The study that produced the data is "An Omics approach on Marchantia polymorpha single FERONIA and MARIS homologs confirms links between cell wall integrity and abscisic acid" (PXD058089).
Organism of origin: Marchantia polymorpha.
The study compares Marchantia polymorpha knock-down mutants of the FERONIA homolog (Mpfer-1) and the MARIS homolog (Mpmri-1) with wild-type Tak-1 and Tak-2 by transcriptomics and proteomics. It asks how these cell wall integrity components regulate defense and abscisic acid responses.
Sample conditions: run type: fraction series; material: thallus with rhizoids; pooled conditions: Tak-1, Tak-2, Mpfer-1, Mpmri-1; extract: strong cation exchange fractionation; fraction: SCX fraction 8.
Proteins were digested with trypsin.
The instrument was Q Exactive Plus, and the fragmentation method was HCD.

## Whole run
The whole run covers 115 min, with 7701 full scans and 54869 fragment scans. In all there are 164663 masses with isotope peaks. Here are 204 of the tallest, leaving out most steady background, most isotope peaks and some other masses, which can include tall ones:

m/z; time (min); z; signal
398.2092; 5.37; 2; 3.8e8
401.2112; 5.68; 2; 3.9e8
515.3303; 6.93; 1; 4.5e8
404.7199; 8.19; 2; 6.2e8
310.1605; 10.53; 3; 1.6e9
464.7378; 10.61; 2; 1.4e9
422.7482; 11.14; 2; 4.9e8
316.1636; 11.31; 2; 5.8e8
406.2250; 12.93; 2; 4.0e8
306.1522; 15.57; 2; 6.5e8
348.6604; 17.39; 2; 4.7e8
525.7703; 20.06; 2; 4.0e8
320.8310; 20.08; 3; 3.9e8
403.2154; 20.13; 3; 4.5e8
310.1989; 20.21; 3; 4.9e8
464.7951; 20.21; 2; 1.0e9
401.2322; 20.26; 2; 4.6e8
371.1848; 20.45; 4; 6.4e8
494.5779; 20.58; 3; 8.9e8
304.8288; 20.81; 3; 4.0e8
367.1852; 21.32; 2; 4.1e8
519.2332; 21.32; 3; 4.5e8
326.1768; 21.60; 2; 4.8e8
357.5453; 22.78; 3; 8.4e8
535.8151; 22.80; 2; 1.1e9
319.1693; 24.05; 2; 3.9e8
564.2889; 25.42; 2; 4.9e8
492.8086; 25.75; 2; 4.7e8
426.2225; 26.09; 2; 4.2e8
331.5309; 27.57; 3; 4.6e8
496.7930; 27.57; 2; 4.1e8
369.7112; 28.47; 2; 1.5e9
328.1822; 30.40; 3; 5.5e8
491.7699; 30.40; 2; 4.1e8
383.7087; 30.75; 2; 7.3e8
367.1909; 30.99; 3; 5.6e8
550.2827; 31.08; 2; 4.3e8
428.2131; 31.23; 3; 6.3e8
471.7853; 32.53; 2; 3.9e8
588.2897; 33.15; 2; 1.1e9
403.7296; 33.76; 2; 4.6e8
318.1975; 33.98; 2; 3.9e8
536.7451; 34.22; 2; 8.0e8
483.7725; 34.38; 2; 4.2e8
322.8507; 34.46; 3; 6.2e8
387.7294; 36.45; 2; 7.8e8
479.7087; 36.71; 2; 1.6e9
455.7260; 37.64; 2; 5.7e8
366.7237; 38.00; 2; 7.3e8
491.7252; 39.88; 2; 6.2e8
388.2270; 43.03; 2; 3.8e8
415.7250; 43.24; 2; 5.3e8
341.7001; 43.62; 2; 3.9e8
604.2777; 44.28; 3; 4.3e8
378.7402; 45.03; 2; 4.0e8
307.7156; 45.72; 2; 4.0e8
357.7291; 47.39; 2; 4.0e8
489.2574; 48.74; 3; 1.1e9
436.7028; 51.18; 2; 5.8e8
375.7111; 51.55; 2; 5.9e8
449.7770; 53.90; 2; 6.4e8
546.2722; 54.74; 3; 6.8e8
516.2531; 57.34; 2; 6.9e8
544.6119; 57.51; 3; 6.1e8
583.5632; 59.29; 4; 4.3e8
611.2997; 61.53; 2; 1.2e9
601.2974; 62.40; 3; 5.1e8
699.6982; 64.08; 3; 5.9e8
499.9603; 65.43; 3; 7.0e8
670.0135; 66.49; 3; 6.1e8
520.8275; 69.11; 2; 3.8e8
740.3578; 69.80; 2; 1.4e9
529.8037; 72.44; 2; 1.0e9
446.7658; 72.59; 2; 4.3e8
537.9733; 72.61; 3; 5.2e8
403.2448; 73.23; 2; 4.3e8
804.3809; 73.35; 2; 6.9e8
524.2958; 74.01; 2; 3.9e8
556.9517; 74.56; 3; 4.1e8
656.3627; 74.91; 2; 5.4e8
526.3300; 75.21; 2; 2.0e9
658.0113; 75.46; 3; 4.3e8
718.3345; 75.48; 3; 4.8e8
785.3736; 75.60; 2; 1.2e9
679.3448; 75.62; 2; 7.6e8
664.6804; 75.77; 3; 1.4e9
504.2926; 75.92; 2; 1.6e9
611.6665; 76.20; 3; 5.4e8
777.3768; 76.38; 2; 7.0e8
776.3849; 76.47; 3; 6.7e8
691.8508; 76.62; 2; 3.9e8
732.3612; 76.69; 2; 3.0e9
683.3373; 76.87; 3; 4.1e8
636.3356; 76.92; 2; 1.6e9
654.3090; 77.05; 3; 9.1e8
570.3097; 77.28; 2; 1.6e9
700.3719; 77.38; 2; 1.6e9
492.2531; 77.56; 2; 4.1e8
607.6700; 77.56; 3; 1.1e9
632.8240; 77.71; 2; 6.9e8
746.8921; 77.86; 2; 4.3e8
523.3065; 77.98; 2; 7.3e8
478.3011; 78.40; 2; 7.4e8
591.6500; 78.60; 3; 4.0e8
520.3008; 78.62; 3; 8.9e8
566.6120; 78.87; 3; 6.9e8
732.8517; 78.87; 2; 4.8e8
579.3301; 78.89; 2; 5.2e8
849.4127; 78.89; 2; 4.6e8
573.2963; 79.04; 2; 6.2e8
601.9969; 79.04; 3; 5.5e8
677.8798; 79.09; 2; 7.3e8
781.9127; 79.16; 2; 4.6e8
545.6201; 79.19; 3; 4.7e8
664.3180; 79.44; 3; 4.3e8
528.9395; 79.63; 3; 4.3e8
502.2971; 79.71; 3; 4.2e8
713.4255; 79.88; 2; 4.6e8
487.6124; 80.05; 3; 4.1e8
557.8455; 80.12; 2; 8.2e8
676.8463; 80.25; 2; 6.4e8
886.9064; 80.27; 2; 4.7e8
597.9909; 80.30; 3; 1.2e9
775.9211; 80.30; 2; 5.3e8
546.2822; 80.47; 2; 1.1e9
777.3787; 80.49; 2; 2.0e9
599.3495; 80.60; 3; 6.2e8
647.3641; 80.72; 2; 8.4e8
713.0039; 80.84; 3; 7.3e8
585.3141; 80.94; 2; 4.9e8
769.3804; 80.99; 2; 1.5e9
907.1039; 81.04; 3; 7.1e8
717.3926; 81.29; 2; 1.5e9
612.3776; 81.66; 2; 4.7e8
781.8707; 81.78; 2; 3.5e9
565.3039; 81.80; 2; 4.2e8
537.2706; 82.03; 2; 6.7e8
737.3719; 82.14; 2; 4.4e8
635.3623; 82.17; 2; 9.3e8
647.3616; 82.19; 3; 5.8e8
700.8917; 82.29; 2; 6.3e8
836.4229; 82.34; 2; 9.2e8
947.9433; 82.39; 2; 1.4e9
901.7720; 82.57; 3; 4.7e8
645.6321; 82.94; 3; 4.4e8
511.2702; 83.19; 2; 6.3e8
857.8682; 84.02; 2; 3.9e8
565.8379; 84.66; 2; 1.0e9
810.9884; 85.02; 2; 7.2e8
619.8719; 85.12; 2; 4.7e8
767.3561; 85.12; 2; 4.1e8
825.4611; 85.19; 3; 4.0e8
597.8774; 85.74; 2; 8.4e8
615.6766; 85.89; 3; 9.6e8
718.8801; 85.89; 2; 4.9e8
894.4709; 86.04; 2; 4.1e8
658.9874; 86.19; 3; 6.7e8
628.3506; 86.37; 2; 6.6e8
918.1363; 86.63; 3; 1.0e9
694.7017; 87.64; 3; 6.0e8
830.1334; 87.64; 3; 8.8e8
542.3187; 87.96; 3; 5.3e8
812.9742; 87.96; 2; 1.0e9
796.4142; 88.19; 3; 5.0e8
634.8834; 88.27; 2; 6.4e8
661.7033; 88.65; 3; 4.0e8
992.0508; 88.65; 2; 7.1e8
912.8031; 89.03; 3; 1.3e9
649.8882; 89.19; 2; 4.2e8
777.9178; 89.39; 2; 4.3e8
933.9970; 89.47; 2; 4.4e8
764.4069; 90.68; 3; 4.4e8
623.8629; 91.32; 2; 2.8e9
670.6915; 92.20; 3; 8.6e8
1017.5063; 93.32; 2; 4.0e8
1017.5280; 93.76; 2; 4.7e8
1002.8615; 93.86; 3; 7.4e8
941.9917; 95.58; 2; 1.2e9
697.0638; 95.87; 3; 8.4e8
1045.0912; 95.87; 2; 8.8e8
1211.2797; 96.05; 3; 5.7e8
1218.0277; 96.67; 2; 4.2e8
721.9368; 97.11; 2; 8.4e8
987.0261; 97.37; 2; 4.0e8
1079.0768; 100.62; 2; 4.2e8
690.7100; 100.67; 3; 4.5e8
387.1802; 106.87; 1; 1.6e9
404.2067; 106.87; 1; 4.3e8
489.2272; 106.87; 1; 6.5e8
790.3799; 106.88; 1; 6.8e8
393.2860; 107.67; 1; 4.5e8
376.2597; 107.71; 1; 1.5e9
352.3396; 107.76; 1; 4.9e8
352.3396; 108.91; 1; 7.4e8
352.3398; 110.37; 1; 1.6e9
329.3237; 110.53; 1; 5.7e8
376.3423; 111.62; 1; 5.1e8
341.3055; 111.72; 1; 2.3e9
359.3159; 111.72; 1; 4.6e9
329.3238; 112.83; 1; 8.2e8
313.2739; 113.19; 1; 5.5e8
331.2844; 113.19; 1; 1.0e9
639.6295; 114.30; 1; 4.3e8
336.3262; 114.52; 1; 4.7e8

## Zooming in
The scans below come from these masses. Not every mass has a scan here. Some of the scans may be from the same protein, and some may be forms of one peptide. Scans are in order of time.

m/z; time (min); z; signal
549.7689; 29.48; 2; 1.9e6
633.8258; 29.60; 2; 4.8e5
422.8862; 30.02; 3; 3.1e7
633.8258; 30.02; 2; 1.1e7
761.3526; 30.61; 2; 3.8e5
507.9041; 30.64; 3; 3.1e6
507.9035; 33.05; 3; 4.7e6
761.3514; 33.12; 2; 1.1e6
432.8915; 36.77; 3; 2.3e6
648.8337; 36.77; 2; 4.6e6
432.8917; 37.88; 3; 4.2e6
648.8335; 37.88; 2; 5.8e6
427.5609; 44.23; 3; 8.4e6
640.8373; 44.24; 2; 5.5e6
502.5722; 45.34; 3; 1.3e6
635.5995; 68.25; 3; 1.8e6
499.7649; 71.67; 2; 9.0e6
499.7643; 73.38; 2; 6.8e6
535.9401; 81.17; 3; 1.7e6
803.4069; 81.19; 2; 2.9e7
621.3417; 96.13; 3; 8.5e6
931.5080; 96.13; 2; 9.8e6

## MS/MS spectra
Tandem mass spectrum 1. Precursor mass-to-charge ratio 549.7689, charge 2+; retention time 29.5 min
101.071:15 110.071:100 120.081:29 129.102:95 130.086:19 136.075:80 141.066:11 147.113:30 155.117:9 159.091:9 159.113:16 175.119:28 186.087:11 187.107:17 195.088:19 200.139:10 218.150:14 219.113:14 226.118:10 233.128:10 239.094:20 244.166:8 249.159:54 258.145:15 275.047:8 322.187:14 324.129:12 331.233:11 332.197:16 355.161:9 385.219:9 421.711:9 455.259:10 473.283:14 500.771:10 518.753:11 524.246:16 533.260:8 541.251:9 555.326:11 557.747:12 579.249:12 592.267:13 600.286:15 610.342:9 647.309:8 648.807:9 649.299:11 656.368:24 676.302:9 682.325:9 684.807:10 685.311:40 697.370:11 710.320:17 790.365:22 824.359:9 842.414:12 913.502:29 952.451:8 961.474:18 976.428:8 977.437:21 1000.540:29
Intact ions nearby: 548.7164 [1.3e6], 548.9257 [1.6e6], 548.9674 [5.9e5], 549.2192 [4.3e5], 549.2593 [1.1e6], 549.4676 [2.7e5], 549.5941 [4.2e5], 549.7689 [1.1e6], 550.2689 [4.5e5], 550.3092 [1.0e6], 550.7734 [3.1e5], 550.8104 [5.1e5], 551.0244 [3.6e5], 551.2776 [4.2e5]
Putative peptide: HGESLWNQK
How sure: 99%
Protein: phosphoglycerate mutase (2,3-diphosphoglycerate-dependent) (AXG93_4170s1030, A0A176VMV5)
Peak assignments: 101.071 -> imm Q; 110.071 -> imm H; 129.102 -> y1-H2O; 130.086 -> y1-NH3; 147.113 -> y1; 159.091 -> imm W; 195.088 -> b2; 258.145 -> y2-NH3; 324.129 -> b3; 524.246 -> b5; 541.251 -> parent-NH3 2+; 682.325 -> a6; 710.320 -> b6; 824.359 -> b7; 961.474 -> y8
Likely also present: YIPGTHGEPTGGSSER, charge 3, m/z 548.93; its peaks: 175.119 -> y1; 592.267 -> y6; 790.365 -> y8; 952.451 -> b9; 976.428 -> y10

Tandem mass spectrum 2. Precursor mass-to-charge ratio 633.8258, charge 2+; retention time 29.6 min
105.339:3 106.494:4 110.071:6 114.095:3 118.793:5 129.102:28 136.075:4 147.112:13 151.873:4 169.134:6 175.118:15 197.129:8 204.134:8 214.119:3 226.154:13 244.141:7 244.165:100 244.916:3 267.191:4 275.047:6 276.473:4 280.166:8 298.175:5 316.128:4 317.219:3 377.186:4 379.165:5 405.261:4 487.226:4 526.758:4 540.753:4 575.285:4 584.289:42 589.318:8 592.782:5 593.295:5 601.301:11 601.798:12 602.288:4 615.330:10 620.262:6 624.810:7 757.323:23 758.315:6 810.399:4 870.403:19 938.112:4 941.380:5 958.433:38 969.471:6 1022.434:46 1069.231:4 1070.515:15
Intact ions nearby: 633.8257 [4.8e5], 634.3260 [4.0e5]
Putative peptide: VPTVLHNESDR
How sure: 99%
Protein: phosphoglycerate mutase (2,3-diphosphoglycerate-dependent) (AXG93_4170s1030, A0A176VMV5)
Peak assignments: 110.071 -> imm H; 169.134 -> a2; 175.118 -> y1; 197.129 -> b2; 280.166 -> b3-H2O; 298.175 -> b3; 379.165 -> y6 2+; 526.758 -> y9-H2O 2+; 575.285 -> y10-H2O 2+; 584.289 -> y10 2+; 620.262 -> y5; 757.323 -> y6; 870.403 -> y7; 969.471 -> y8; 1070.515 -> y9

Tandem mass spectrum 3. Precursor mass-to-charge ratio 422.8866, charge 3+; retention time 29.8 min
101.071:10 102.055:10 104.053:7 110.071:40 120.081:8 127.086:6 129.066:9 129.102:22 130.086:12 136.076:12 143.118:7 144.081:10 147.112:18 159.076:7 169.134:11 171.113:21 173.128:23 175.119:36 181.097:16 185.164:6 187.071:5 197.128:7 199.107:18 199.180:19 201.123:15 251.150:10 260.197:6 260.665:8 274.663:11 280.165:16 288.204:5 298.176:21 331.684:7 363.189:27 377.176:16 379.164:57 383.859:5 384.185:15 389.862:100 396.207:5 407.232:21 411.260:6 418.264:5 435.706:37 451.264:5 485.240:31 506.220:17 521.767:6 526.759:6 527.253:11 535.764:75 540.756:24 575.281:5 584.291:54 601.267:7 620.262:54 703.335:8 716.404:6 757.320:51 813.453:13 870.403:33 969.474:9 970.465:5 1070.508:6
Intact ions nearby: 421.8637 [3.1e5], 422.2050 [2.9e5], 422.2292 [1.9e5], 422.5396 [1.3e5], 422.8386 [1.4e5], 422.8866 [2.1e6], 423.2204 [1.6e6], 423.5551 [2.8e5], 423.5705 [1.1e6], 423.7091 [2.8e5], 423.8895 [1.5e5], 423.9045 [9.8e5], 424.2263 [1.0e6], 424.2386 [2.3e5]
The same neutral mass as scan 2, at another charge and at about the same time. The peaks in common include scan 2's b3, y1, y5, y6, y6 2+, y7, y8 and y10 2+.
Putative peptide: VPTVLHNESDR
How sure: 99%
Protein: phosphoglycerate mutase (2,3-diphosphoglycerate-dependent) (AXG93_4170s1030, A0A176VMV5)
Peak assignments: 102.055 -> imm E; 110.071 -> imm H; 169.134 -> a2; 171.113 -> internal-PT-CO; 173.128 -> internal-TV-CO; 175.119 -> y1; 181.097 -> internal-PT-H2O; 197.128 -> b2; 199.107 -> internal-PT; 201.123 -> internal-TV; 251.150 -> internal-LH; 280.165 -> b3-H2O; 298.176 -> b3; 377.176 -> y3; 379.164 -> y6 2+; 389.862 -> y10 3+; 411.260 -> internal-PTVL; 435.706 -> y7 2+; 451.264 -> internal-TVLH; 485.240 -> y8 2+; 506.220 -> y4; 526.759 -> y9-H2O 2+; 527.253 -> y9-NH3 2+; 535.764 -> y9 2+; 575.281 -> y10-H2O 2+; 584.291 -> y10 2+; 620.262 -> y5; 757.320 -> y6; 870.403 -> y7; 969.474 -> y8

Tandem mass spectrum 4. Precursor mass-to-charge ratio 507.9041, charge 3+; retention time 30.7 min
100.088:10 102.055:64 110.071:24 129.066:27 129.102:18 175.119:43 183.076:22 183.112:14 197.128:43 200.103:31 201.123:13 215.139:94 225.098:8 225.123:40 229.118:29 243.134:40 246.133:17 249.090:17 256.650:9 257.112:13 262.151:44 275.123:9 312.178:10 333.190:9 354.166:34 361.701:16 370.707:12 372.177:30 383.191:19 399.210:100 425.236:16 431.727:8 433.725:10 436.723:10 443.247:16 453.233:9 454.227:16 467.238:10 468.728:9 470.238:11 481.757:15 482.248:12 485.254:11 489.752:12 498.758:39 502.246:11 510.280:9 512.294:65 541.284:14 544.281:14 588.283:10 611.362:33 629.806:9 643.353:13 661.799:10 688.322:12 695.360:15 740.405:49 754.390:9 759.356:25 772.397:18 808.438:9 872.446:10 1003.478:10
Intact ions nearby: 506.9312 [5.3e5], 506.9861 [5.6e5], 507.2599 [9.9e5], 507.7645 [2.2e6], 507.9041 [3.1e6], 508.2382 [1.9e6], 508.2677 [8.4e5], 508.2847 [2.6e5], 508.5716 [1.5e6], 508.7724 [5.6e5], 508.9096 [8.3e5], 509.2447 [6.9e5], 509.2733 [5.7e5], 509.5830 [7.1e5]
Putative peptide: AQM[Oxidation]TAMLAM[Oxidation]TQHR
How sure: 99%
Protein: phosphoglycerate mutase (2,3-diphosphoglycerate-dependent) (AXG93_4170s1030, A0A176VMV5)
Peak assignments: 110.071 -> imm H; 175.119 -> y1; 183.076 -> b2-NH3; 200.103 -> b2; 312.178 -> y2; 436.723 -> y7 2+; 502.246 -> y8 2+; 541.284 -> y4; 588.283 -> y10 2+; 629.806 -> y11-CH4SO 2+; 661.799 -> y11 2+; 688.322 -> y5; 695.360 -> y6-CH4SO; 759.356 -> y6; 808.438 -> y7-CH4SO; 872.446 -> y7; 1003.478 -> y8

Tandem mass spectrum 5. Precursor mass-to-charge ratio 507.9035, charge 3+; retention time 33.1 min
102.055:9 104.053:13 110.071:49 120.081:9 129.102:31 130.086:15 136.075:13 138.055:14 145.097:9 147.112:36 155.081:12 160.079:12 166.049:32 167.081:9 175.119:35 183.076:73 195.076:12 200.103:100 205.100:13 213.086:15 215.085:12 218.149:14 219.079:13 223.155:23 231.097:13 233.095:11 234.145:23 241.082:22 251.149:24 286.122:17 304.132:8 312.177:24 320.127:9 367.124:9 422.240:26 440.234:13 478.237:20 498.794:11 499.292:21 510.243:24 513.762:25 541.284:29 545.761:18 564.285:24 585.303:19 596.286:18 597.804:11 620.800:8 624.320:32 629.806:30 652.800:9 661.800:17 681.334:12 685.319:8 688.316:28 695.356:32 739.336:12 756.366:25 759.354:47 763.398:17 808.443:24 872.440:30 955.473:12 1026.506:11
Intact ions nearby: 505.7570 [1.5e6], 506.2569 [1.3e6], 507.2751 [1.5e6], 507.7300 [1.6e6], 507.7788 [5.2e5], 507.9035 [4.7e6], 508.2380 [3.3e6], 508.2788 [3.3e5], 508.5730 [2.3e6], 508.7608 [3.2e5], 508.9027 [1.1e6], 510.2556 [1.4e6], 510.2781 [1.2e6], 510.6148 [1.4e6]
Same precursor as scan 4, but 2 min later. A modification may sit on another residue here, which would move the fragments between the two sites. Recurring here: that scan's b2, y1, y2, y4, y5, y6, y7 and y11 2+.
Putative peptide: AQMTAM[Oxidation]LAM[Oxidation]TQHR
How sure: 99%
Protein: phosphoglycerate mutase (2,3-diphosphoglycerate-dependent) (AXG93_4170s1030, A0A176VMV5)
Peak assignments: 104.053 -> imm M; 110.071 -> imm H; 175.119 -> y1; 183.076 -> b2-NH3; 200.103 -> b2; 286.122 -> internal-MTA-H2O; 304.132 -> internal-MTA; 312.177 -> y2; 320.127 -> internal-TAM[Oxidation]; 440.234 -> y3; 510.243 -> y8 2+; 513.762 -> y9-CH4SO 2+; 541.284 -> y4; 545.761 -> y9 2+; 564.285 -> y10-CH4SO 2+; 596.286 -> y10 2+; 624.320 -> y5-CH4SO; 629.806 -> y11-CH4SO 2+; 652.800 -> y11-H2O 2+; 661.800 -> y11 2+; 688.316 -> y5; 695.356 -> y6-CH4SO; 759.354 -> y6; 808.443 -> y7-CH4SO; 872.440 -> y7; 955.473 -> y8-CH4SO

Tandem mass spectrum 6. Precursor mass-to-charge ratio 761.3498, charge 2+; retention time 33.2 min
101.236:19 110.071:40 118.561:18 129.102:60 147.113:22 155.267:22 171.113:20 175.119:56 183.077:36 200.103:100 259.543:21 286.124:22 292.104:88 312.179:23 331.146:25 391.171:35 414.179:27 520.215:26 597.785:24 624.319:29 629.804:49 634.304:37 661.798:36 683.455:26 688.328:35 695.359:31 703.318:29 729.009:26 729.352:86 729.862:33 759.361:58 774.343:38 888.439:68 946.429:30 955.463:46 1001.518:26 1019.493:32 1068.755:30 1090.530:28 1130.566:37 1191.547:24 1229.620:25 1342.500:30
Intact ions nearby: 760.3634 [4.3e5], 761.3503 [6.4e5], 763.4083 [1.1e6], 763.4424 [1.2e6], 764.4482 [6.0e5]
The same neutral mass as scan 5, at another charge and at about the same time. The peaks in common include scan 5's b2, y1, y2, y5, y6 and y11 2+.
Putative peptide: AQMTAM[Oxidation]LAM[Oxidation]TQHR
How sure: 99%
Protein: phosphoglycerate mutase (2,3-diphosphoglycerate-dependent) (AXG93_4170s1030, A0A176VMV5)
Peak assignments: 110.071 -> imm H; 175.119 -> y1; 183.077 -> b2-NH3; 200.103 -> b2; 312.179 -> y2; 331.146 -> b3; 414.179 -> b4-H2O; 629.804 -> y11-CH4SO 2+; 661.798 -> y11 2+; 688.328 -> y5; 695.359 -> y6-CH4SO; 729.352 -> parent-CH4SO 2+; 759.361 -> y6; 1019.493 -> y8; 1090.530 -> y9; 1191.547 -> y10

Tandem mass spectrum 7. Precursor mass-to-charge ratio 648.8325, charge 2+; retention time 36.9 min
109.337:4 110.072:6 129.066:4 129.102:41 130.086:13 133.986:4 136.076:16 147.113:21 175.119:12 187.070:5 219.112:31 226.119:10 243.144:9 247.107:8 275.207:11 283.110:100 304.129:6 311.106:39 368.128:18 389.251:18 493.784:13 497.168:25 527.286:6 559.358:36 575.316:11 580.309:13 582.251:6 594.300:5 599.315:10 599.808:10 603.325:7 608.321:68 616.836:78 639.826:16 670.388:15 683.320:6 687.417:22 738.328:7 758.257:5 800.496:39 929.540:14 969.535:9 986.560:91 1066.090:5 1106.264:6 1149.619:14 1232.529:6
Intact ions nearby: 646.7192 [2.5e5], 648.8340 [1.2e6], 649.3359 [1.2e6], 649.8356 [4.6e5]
Putative peptide: M[Oxidation]YGELQGLNKK
How sure: 99%
Protein: phosphoglycerate mutase (2,3-diphosphoglycerate-dependent) (AXG93_4170s1030, A0A176VMV5)
Peak assignments: 129.102 -> y1-H2O; 130.086 -> y1-NH3; 136.076 -> imm Y; 147.113 -> y1; 187.070 -> internal-GE; 243.144 -> internal-NK; 247.107 -> b2-CH4SO; 275.207 -> y2; 283.110 -> a2; 304.129 -> b3-CH4SO; 311.106 -> b2; 368.128 -> b3; 389.251 -> y3; 493.784 -> y9 2+; 497.168 -> b4; 559.358 -> y5; 575.316 -> y10 2+; 616.836 -> parent-CH4SO 2+; 639.826 -> parent-H2O 2+; 670.388 -> y6-NH3; 687.417 -> y6; 800.496 -> y7; 929.540 -> y8; 969.535 -> y9-NH3; 986.560 -> y9; 1149.619 -> y10

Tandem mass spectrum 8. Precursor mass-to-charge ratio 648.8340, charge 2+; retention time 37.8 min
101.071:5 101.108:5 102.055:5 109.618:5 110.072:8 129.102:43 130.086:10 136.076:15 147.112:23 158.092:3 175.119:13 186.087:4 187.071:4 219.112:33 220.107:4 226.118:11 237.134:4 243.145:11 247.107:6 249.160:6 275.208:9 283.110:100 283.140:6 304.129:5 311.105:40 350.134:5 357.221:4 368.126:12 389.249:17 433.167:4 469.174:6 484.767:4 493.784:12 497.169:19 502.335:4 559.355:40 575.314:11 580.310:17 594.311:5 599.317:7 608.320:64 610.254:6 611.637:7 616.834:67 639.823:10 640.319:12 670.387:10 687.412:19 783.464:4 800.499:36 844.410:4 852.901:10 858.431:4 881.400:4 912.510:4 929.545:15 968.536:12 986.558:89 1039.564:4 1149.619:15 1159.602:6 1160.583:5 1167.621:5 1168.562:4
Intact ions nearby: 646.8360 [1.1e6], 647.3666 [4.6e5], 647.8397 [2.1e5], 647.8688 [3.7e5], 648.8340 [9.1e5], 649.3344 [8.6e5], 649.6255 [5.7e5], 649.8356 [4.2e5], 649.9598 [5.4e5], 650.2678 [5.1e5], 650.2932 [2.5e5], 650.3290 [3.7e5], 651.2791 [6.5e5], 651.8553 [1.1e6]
The same precursor as scan 7. The peaks in common include scan 7's y5, y6, y7, y8, y9, y9 2+, y10 and y10 2+.
Putative peptide: M[Oxidation]YGELQGLNKK
How sure: 99%
Protein: phosphoglycerate mutase (2,3-diphosphoglycerate-dependent) (AXG93_4170s1030, A0A176VMV5)
Peak assignments: 101.071 -> imm Q; 101.108 -> imm K; 102.055 -> imm E; 129.102 -> y1-H2O; 130.086 -> y1-NH3; 136.076 -> imm Y; 147.112 -> y1; 158.092 -> internal-QG-CO; 186.087 -> internal-QG; 187.071 -> internal-GE; 243.145 -> internal-NK; 247.107 -> b2-CH4SO; 275.208 -> y2; 283.110 -> a2; 304.129 -> b3-CH4SO; 311.105 -> b2; 350.134 -> internal-YGE; 368.126 -> b3; 389.249 -> y3; 433.167 -> b4-CH4SO; 469.174 -> a4; 493.784 -> y9 2+; 497.169 -> b4; 502.335 -> y4; 559.355 -> y5; 575.314 -> y10 2+; 610.254 -> b5; 616.834 -> parent-CH4SO 2+; 639.823 -> parent-H2O 2+; 640.319 -> parent-NH3 2+; 670.387 -> y6-NH3; 687.412 -> y6; 783.464 -> y7-NH3; 800.499 -> y7; 912.510 -> y8-NH3; 929.545 -> y8; 986.558 -> y9; 1149.619 -> y10

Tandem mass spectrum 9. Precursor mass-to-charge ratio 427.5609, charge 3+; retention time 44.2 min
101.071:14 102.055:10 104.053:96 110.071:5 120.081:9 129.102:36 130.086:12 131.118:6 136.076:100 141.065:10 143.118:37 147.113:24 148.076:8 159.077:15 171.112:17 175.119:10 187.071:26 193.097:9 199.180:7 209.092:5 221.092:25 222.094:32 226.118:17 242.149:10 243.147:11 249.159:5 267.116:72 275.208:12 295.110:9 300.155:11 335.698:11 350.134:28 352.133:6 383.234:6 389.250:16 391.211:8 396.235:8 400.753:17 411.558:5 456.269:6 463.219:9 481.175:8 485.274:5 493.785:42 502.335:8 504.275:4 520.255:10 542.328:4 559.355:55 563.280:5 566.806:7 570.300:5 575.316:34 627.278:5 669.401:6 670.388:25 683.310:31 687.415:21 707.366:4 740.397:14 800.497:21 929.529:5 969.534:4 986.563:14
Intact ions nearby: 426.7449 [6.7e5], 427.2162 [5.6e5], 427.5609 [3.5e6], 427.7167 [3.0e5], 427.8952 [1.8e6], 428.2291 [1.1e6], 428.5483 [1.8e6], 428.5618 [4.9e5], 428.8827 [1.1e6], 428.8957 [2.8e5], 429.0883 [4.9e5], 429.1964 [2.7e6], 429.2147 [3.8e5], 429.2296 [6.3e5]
Against scan 7, the neutral mass is about 15.99 Da lighter. Recurring here: that scan's y2, y3, y5, y6, y7, y9, y9 2+ and y10 2+. Moved by the same mass: that scan's b2 to 295.110, b3 to 352.133, b4 to 481.175.
Putative peptide: MYGELQGLNKK
How sure: 99%
Protein: phosphoglycerate mutase (2,3-diphosphoglycerate-dependent) (AXG93_4170s1030, A0A176VMV5)
Peak assignments: 101.071 -> imm Q; 102.055 -> imm E; 104.053 -> imm M; 129.102 -> y1-H2O; 130.086 -> y1-NH3; 136.076 -> imm Y; 143.118 -> internal-GL-CO; 147.113 -> y1; 159.077 -> internal-GE-CO; 171.112 -> internal-GL; 187.071 -> internal-GE; 193.097 -> internal-YG-CO; 221.092 -> internal-YG; 242.149 -> internal-LQ; 243.147 -> internal-NK; 267.116 -> a2; 275.208 -> y2; 295.110 -> b2; 300.155 -> internal-GEL; 335.698 -> y6-NH3 2+; 350.134 -> internal-YGE; 352.133 -> b3; 389.250 -> y3; 400.753 -> y7 2+; 456.269 -> y8-H2O 2+; 463.219 -> internal-YGEL; 481.175 -> b4; 485.274 -> y9-NH3 2+; 493.785 -> y9 2+; 502.335 -> y4; 542.328 -> y5-NH3; 559.355 -> y5; 566.806 -> y10-NH3 2+; 575.316 -> y10 2+; 670.388 -> y6-NH3; 687.415 -> y6; 800.497 -> y7; 969.534 -> y9-NH3; 986.563 -> y9

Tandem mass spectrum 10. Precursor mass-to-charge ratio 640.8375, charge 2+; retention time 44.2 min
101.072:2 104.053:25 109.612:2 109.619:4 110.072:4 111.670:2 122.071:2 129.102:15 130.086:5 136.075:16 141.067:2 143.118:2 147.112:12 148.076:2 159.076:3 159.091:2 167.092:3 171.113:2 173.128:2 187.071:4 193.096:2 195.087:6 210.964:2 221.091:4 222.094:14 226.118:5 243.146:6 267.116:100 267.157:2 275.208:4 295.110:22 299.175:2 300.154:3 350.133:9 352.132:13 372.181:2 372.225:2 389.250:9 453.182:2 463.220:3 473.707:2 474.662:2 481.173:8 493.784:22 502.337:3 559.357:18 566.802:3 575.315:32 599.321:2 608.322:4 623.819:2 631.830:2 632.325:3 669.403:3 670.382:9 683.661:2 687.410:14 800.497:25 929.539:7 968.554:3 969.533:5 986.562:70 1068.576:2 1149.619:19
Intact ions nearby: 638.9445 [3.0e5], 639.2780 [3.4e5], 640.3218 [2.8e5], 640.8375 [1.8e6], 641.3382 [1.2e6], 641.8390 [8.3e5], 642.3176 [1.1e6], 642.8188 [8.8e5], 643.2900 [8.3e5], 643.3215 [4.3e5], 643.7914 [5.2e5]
The same neutral mass as scan 9, at another charge and at about the same time. Recurring here: scan 9's y3, y4, y5, y6, y7, y9, y9 2+ and y10 2+.
Putative peptide: MYGELQGLNKK
How sure: 99%
Protein: phosphoglycerate mutase (2,3-diphosphoglycerate-dependent) (AXG93_4170s1030, A0A176VMV5)
Peak assignments: 101.072 -> imm Q; 104.053 -> imm M; 129.102 -> y1-H2O; 130.086 -> y1-NH3; 136.075 -> imm Y; 143.118 -> internal-GL-CO; 147.112 -> y1; 159.076 -> internal-GE-CO; 171.113 -> internal-GL; 187.071 -> internal-GE; 193.096 -> internal-YG-CO; 221.091 -> internal-YG; 243.146 -> internal-NK; 267.116 -> a2; 275.208 -> y2; 295.110 -> b2; 300.154 -> internal-GEL; 350.133 -> internal-YGE; 352.132 -> b3; 372.225 -> y3-NH3; 389.250 -> y3; 453.182 -> a4; 463.220 -> internal-YGEL; 481.173 -> b4; 493.784 -> y9 2+; 502.337 -> y4; 559.357 -> y5; 566.802 -> y10-NH3 2+; 575.315 -> y10 2+; 631.830 -> parent-H2O 2+; 632.325 -> parent-NH3 2+; 670.382 -> y6-NH3; 687.410 -> y6; 800.497 -> y7; 929.539 -> y8; 968.554 -> y9-H2O; 969.533 -> y9-NH3; 986.562 -> y9; 1149.619 -> y10

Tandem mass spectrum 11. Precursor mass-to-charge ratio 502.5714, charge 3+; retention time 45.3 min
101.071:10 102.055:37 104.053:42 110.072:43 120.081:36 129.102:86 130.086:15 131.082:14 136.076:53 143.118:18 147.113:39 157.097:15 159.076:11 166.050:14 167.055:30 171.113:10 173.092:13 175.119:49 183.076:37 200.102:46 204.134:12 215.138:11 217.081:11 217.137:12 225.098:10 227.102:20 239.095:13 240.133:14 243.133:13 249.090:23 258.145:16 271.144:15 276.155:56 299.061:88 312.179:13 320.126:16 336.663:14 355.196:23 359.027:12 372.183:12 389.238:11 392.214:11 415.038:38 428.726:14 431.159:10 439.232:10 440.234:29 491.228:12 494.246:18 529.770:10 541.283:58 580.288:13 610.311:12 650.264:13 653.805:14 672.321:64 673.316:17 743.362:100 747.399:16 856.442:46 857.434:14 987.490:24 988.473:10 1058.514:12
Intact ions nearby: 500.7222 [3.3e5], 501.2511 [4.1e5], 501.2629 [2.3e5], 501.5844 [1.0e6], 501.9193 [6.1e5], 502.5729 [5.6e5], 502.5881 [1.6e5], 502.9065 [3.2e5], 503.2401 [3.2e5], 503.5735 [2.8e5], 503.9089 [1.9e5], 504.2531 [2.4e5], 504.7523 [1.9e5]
Against scan 6, the neutral mass is about 15.99 Da lighter. The peaks in common include scan 6's b2, y1 and y2. Shifted by that mass, divided by the ion's charge: scan 6's y5 to 672.321, y6 to 743.362, y11 2+ to 653.805.
Putative peptide: AQM[Oxidation]TAMLAMTQHR
How sure: 99%
Protein: phosphoglycerate mutase (2,3-diphosphoglycerate-dependent) (AXG93_4170s1030, A0A176VMV5)
Peak assignments: 101.071 -> imm Q; 104.053 -> imm M; 110.072 -> imm H; 173.092 -> internal-TA; 175.119 -> y1; 183.076 -> b2-NH3; 200.102 -> b2; 249.090 -> internal-M[Oxidation]T; 271.144 -> y4 2+; 312.179 -> y2; 320.126 -> internal-M[Oxidation]TA; 336.663 -> y5 2+; 372.183 -> y6 2+; 428.726 -> y7 2+; 431.159 -> b4-NH3; 440.234 -> y3; 494.246 -> y8 2+; 529.770 -> y9 2+; 541.283 -> y4; 580.288 -> y10 2+; 650.264 -> b6; 653.805 -> y11 2+; 672.321 -> y5; 743.362 -> y6; 856.442 -> y7; 987.490 -> y8; 1058.514 -> y9

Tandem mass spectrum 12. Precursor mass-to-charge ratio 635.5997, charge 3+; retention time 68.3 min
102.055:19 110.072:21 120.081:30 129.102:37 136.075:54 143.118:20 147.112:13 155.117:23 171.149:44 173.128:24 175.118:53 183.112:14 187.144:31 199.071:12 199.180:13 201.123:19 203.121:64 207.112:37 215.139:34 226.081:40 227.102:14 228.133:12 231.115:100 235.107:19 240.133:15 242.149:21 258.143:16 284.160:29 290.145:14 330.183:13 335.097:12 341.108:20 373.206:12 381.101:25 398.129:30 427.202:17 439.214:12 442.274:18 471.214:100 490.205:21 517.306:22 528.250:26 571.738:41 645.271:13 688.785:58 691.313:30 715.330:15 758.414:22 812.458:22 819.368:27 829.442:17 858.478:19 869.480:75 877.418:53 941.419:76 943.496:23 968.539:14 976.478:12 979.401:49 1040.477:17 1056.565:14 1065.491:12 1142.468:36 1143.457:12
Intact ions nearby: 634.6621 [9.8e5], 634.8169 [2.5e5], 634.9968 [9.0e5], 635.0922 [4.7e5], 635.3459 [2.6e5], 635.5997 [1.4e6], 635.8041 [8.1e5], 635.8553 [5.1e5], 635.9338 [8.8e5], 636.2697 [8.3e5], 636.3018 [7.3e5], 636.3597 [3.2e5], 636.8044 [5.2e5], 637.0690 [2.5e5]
Putative peptide: ENDGISFYC[Carbamidomethyl]QYTHDR
How sure: 99%
Protein: Fiber protein Fb34 (AXG93_1765s1000, A0A176VHD5)
Peak assignments: 102.055 -> a1; 110.072 -> imm H; 120.081 -> imm F; 136.075 -> imm Y; 175.118 -> y1; 226.081 -> b2-H2O; 240.133 -> internal-GIS-H2O; 258.143 -> internal-GIS; 290.145 -> y2; 341.108 -> b3-H2O; 398.129 -> b4-H2O; 427.202 -> y3; 490.205 -> y7 2+; 528.250 -> y4; 571.738 -> y8 2+; 645.271 -> y9 2+; 688.785 -> y10 2+; 691.313 -> y5; 819.368 -> y6; 979.401 -> y7; 1142.468 -> y8

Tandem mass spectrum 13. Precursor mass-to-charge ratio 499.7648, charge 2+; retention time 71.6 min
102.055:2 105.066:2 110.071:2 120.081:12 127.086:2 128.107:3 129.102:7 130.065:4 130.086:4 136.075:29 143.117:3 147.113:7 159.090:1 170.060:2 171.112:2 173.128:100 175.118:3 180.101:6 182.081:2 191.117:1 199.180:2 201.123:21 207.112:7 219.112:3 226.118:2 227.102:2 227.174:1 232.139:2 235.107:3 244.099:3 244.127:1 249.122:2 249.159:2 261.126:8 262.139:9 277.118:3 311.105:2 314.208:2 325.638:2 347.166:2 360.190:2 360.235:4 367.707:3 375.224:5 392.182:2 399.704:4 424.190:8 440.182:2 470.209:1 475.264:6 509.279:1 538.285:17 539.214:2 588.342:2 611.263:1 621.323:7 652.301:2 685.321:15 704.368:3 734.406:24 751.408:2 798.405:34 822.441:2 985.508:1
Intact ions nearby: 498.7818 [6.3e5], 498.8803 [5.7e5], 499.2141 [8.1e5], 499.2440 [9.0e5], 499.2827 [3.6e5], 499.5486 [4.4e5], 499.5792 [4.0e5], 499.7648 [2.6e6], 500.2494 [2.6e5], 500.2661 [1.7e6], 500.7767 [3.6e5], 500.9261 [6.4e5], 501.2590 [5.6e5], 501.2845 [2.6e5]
Putative peptide: SIIM[Oxidation]YLDK
How sure: 99%
Protein: phosphoglycerate mutase (2,3-diphosphoglycerate-dependent) (AXG93_4170s1030, A0A176VMV5)
Peak assignments: 129.102 -> y1-H2O; 130.086 -> y1-NH3; 136.075 -> imm Y; 147.113 -> y1; 173.128 -> a2; 199.180 -> internal-II-CO; 201.123 -> b2; 227.174 -> internal-II; 244.127 -> y2-H2O; 261.126 -> internal-IM[Oxidation]; 262.139 -> y2; 311.105 -> internal-M[Oxidation]Y; 314.208 -> b3; 367.707 -> y6-CH4SO 2+; 375.224 -> y3; 392.182 -> internal-YLD; 399.704 -> y6 2+; 424.190 -> internal-IM[Oxidation]Y; 538.285 -> y4; 539.214 -> internal-M[Oxidation]YLD; 621.323 -> y5-CH4SO; 685.321 -> y5; 734.406 -> y6-CH4SO; 798.405 -> y6

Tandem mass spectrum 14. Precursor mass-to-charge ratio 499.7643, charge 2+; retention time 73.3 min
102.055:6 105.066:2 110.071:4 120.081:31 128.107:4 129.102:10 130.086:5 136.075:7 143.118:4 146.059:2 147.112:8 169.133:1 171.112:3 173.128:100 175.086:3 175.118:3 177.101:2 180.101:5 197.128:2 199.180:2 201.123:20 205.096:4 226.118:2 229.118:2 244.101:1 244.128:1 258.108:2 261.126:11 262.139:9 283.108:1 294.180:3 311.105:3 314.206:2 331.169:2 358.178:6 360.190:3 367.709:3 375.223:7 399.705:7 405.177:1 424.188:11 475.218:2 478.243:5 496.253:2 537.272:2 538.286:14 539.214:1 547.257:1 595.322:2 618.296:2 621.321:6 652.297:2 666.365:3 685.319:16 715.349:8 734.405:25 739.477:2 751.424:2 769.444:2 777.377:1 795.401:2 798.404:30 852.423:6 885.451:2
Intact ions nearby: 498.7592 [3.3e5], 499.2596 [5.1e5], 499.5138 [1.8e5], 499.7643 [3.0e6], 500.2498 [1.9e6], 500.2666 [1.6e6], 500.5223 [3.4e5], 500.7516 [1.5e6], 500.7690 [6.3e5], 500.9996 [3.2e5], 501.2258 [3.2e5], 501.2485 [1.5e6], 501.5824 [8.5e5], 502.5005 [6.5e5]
Same precursor as scan 13, but 2 min later. Shared peaks include that scan's b3, y1, y2, y3, y4, y5, y6 and y6 2+.
Putative peptide: SIIM[Oxidation]YLDK
How sure: 99%
Protein: phosphoglycerate mutase (2,3-diphosphoglycerate-dependent) (AXG93_4170s1030, A0A176VMV5)
Peak assignments: 129.102 -> y1-H2O; 130.086 -> y1-NH3; 136.075 -> imm Y; 147.112 -> y1; 173.128 -> a2; 201.123 -> b2; 229.118 -> internal-LD; 244.128 -> y2-H2O; 261.126 -> internal-IM[Oxidation]; 262.139 -> y2; 283.108 -> internal-M[Oxidation]Y-CO; 311.105 -> internal-M[Oxidation]Y; 314.206 -> b3; 367.709 -> y6-CH4SO 2+; 375.223 -> y3; 399.705 -> y6 2+; 424.188 -> internal-IM[Oxidation]Y; 537.272 -> internal-IIM[Oxidation]Y; 538.286 -> y4; 539.214 -> internal-M[Oxidation]YLD; 621.321 -> y5-CH4SO; 685.319 -> y5; 734.405 -> y6-CH4SO; 798.404 -> y6

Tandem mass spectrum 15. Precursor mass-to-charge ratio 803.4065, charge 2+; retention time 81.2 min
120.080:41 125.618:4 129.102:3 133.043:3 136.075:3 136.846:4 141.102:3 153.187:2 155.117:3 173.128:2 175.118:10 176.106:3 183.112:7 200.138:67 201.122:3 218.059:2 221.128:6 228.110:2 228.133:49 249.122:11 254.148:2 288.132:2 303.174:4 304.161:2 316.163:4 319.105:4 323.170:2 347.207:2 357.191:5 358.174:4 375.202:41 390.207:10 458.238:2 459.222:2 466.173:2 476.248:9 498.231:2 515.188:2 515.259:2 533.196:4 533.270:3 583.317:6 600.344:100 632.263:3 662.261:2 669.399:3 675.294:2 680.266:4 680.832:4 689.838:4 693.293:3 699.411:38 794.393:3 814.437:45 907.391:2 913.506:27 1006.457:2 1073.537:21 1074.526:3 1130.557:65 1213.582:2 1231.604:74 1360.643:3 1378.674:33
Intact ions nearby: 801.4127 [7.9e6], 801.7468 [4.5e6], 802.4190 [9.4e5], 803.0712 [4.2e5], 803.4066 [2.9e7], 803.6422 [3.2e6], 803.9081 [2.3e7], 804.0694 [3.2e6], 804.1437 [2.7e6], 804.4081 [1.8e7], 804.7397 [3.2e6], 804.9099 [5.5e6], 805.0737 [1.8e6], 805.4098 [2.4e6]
Putative peptide: NLFTGC[Carbamidomethyl]VDVPLSQR
How sure: 99%
Protein: phosphoglycerate mutase (2,3-diphosphoglycerate-dependent) (AXG93_4170s1030, A0A176VMV5)
Peak assignments: 120.080 -> imm F; 133.043 -> imm C(cam); 173.128 -> internal-LS-CO; 175.118 -> y1; 183.112 -> internal-LS-H2O; 200.138 -> a2; 201.122 -> internal-LS; 218.059 -> internal-GC[Carbamidomethyl]; 221.128 -> internal-FT-CO; 228.133 -> b2; 249.122 -> internal-FT; 303.174 -> y2; 319.105 -> internal-TGC[Carbamidomethyl]; 347.207 -> a3; 357.191 -> b3-H2O; 358.174 -> b3-NH3; 375.202 -> b3; 390.207 -> y3; 458.238 -> b4-H2O; 459.222 -> b4-NH3; 466.173 -> internal-FTGC[Carbamidomethyl]; 476.248 -> b4; 515.259 -> b5-H2O; 533.270 -> b5; 583.317 -> y5-NH3; 600.344 -> y5; 675.294 -> b6-H2O; 680.832 -> y12-H2O 2+; 689.838 -> y12 2+; 693.293 -> b6; 699.411 -> y6; 794.393 -> parent-H2O 2+; 814.437 -> y7; 907.391 -> b8; 913.506 -> y8; 1006.457 -> b9; 1073.537 -> y9; 1130.557 -> y10; 1231.604 -> y11; 1378.674 -> y12

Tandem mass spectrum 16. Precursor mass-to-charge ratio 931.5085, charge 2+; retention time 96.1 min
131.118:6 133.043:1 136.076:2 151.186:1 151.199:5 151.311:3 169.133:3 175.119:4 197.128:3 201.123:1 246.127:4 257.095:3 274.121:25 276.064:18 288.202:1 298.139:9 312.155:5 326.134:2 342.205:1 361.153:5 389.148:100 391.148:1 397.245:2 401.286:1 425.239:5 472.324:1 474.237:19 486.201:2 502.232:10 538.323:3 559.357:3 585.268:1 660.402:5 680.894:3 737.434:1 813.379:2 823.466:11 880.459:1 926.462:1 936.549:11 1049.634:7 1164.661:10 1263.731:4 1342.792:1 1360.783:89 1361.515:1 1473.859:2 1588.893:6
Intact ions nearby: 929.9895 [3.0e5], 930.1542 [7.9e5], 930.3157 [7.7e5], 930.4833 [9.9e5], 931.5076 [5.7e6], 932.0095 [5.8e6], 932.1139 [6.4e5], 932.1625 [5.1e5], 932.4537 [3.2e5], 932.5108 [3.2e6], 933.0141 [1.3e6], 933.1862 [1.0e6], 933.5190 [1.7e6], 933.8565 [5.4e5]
Putative peptide: IC[Carbamidomethyl]DIPVDIIYTSALIR
How sure: 99%
Protein: phosphoglycerate mutase (2,3-diphosphoglycerate-dependent) (AXG93_4170s1030, A0A176VMV5)
Peak assignments: 133.043 -> imm C(cam); 136.076 -> imm Y; 169.133 -> internal-PV-CO; 175.119 -> y1; 197.128 -> internal-PV; 246.127 -> a2; 274.121 -> b2; 276.064 -> internal-C[Carbamidomethyl]D; 288.202 -> y2; 312.155 -> internal-PVD; 361.153 -> a3; 389.148 -> b3; 401.286 -> y3; 425.239 -> internal-DIPV; 472.324 -> y4; 474.237 -> a4; 486.201 -> internal-C[Carbamidomethyl]DIP; 502.232 -> b4; 538.323 -> internal-PVDII; 559.357 -> y5; 660.402 -> y6; 680.894 -> y12 2+; 737.434 -> y13 2+; 813.379 -> b7; 823.466 -> y7; 926.462 -> b8; 936.549 -> y8; 1049.634 -> y9; 1164.661 -> y10; 1263.731 -> y11; 1360.783 -> y12; 1473.859 -> y13; 1588.893 -> y14

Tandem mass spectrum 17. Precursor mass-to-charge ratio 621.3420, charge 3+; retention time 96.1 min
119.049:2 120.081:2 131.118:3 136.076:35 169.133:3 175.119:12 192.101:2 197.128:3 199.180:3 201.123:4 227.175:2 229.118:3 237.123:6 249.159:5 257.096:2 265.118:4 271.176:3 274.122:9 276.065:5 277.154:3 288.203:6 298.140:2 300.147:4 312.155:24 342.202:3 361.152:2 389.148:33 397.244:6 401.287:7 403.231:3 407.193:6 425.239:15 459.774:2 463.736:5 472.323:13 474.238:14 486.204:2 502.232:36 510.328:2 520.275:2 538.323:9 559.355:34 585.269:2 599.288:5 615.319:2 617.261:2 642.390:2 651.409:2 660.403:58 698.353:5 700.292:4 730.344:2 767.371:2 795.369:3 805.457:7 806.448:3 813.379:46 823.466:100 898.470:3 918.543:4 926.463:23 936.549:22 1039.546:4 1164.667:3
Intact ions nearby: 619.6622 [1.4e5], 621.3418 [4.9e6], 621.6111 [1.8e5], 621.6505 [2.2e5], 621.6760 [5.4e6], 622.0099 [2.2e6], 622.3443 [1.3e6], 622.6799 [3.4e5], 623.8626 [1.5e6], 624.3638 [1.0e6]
Same neutral mass as scan 16, in a different charge state and at about the same time. Shared peaks include scan 16's y2, y3, y4, y5, y6, y7, y8 and y10.
Putative peptide: IC[Carbamidomethyl]DIPVDIIYTSALIR
How sure: 99%
Protein: phosphoglycerate mutase (2,3-diphosphoglycerate-dependent) (AXG93_4170s1030, A0A176VMV5)
Peak assignments: 136.076 -> imm Y; 169.133 -> internal-PV-CO; 175.119 -> y1; 197.128 -> internal-PV; 199.180 -> internal-II-CO; 201.123 -> internal-DI-CO; 227.175 -> internal-II; 229.118 -> internal-DI; 237.123 -> internal-YT-CO; 249.159 -> internal-IY-CO; 265.118 -> internal-YT; 271.176 -> y2-NH3; 274.122 -> b2; 276.065 -> internal-C[Carbamidomethyl]D; 277.154 -> internal-IY; 288.203 -> y2; 312.155 -> internal-PVD; 342.202 -> internal-DII; 361.152 -> a3; 389.148 -> b3; 401.287 -> y3; 403.231 -> y7-H2O 2+; 425.239 -> internal-DIPV; 459.774 -> y8-H2O 2+; 472.323 -> y4; 474.238 -> a4; 486.204 -> internal-C[Carbamidomethyl]DIP; 502.232 -> b4; 538.323 -> internal-PVDII; 559.355 -> y5; 599.288 -> b5; 642.390 -> y6-H2O; 660.403 -> y6; 698.353 -> b6; 795.369 -> b7-H2O; 805.457 -> y7-H2O; 813.379 -> b7; 823.466 -> y7; 898.470 -> a8; 918.543 -> y8-H2O; 926.463 -> b8; 936.549 -> y8; 1039.546 -> b9; 1164.667 -> y10

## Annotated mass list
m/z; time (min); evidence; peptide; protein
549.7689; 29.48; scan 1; HGESLWNQK; phosphoglycerate mutase (2,3-diphosphoglycerate-dependent) (A0A176VMV5)
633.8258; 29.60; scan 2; VPTVLHNESDR; phosphoglycerate mutase (2,3-diphosphoglycerate-dependent) (A0A176VMV5)
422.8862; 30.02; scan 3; VPTVLHNESDR; phosphoglycerate mutase (2,3-diphosphoglycerate-dependent) (A0A176VMV5)
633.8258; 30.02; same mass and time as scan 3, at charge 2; VPTVLHNESDR; phosphoglycerate mutase (2,3-diphosphoglycerate-dependent) (A0A176VMV5)
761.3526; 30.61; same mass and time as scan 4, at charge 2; AQM[Oxidation]TAMLAM[Oxidation]TQHR; phosphoglycerate mutase (2,3-diphosphoglycerate-dependent) (A0A176VMV5)
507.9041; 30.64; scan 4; AQM[Oxidation]TAMLAM[Oxidation]TQHR; phosphoglycerate mutase (2,3-diphosphoglycerate-dependent) (A0A176VMV5)
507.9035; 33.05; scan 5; AQMTAM[Oxidation]LAM[Oxidation]TQHR; phosphoglycerate mutase (2,3-diphosphoglycerate-dependent) (A0A176VMV5)
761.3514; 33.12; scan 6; AQMTAM[Oxidation]LAM[Oxidation]TQHR; phosphoglycerate mutase (2,3-diphosphoglycerate-dependent) (A0A176VMV5)
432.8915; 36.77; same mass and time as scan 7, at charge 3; M[Oxidation]YGELQGLNKK; phosphoglycerate mutase (2,3-diphosphoglycerate-dependent) (A0A176VMV5)
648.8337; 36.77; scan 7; M[Oxidation]YGELQGLNKK; phosphoglycerate mutase (2,3-diphosphoglycerate-dependent) (A0A176VMV5)
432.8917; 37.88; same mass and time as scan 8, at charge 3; M[Oxidation]YGELQGLNKK; phosphoglycerate mutase (2,3-diphosphoglycerate-dependent) (A0A176VMV5)
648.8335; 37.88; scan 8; M[Oxidation]YGELQGLNKK; phosphoglycerate mutase (2,3-diphosphoglycerate-dependent) (A0A176VMV5)
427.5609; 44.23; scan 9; MYGELQGLNKK; phosphoglycerate mutase (2,3-diphosphoglycerate-dependent) (A0A176VMV5)
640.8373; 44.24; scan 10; MYGELQGLNKK; phosphoglycerate mutase (2,3-diphosphoglycerate-dependent) (A0A176VMV5)
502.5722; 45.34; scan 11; AQM[Oxidation]TAMLAMTQHR; phosphoglycerate mutase (2,3-diphosphoglycerate-dependent) (A0A176VMV5)
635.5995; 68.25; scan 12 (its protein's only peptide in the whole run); ENDGISFYC[Carbamidomethyl]QYTHDR; Fiber protein Fb34 (A0A176VHD5) (rests on one peptide)
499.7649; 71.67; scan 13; SIIM[Oxidation]YLDK; phosphoglycerate mutase (2,3-diphosphoglycerate-dependent) (A0A176VMV5)
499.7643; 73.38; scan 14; SIIM[Oxidation]YLDK; phosphoglycerate mutase (2,3-diphosphoglycerate-dependent) (A0A176VMV5)
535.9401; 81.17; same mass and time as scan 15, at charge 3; NLFTGC[Carbamidomethyl]VDVPLSQR; phosphoglycerate mutase (2,3-diphosphoglycerate-dependent) (A0A176VMV5)
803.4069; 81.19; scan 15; NLFTGC[Carbamidomethyl]VDVPLSQR; phosphoglycerate mutase (2,3-diphosphoglycerate-dependent) (A0A176VMV5)
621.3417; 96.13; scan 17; IC[Carbamidomethyl]DIPVDIIYTSALIR; phosphoglycerate mutase (2,3-diphosphoglycerate-dependent) (A0A176VMV5)
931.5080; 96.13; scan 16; IC[Carbamidomethyl]DIPVDIIYTSALIR; phosphoglycerate mutase (2,3-diphosphoglycerate-dependent) (A0A176VMV5)

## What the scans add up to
- Scans 1, 2, 3, 4, 5, 6, 7, 8, 9, 10, 11, 13, 14, 15, 16 and 17: 7 peptides of phosphoglycerate mutase (2,3-diphosphoglycerate-dependent) (AXG93_4170s1030, A0A176VMV5). These scans cover residues 100-122, 134-162, 166-176, 205-215 and 279-286 of its 344 residues.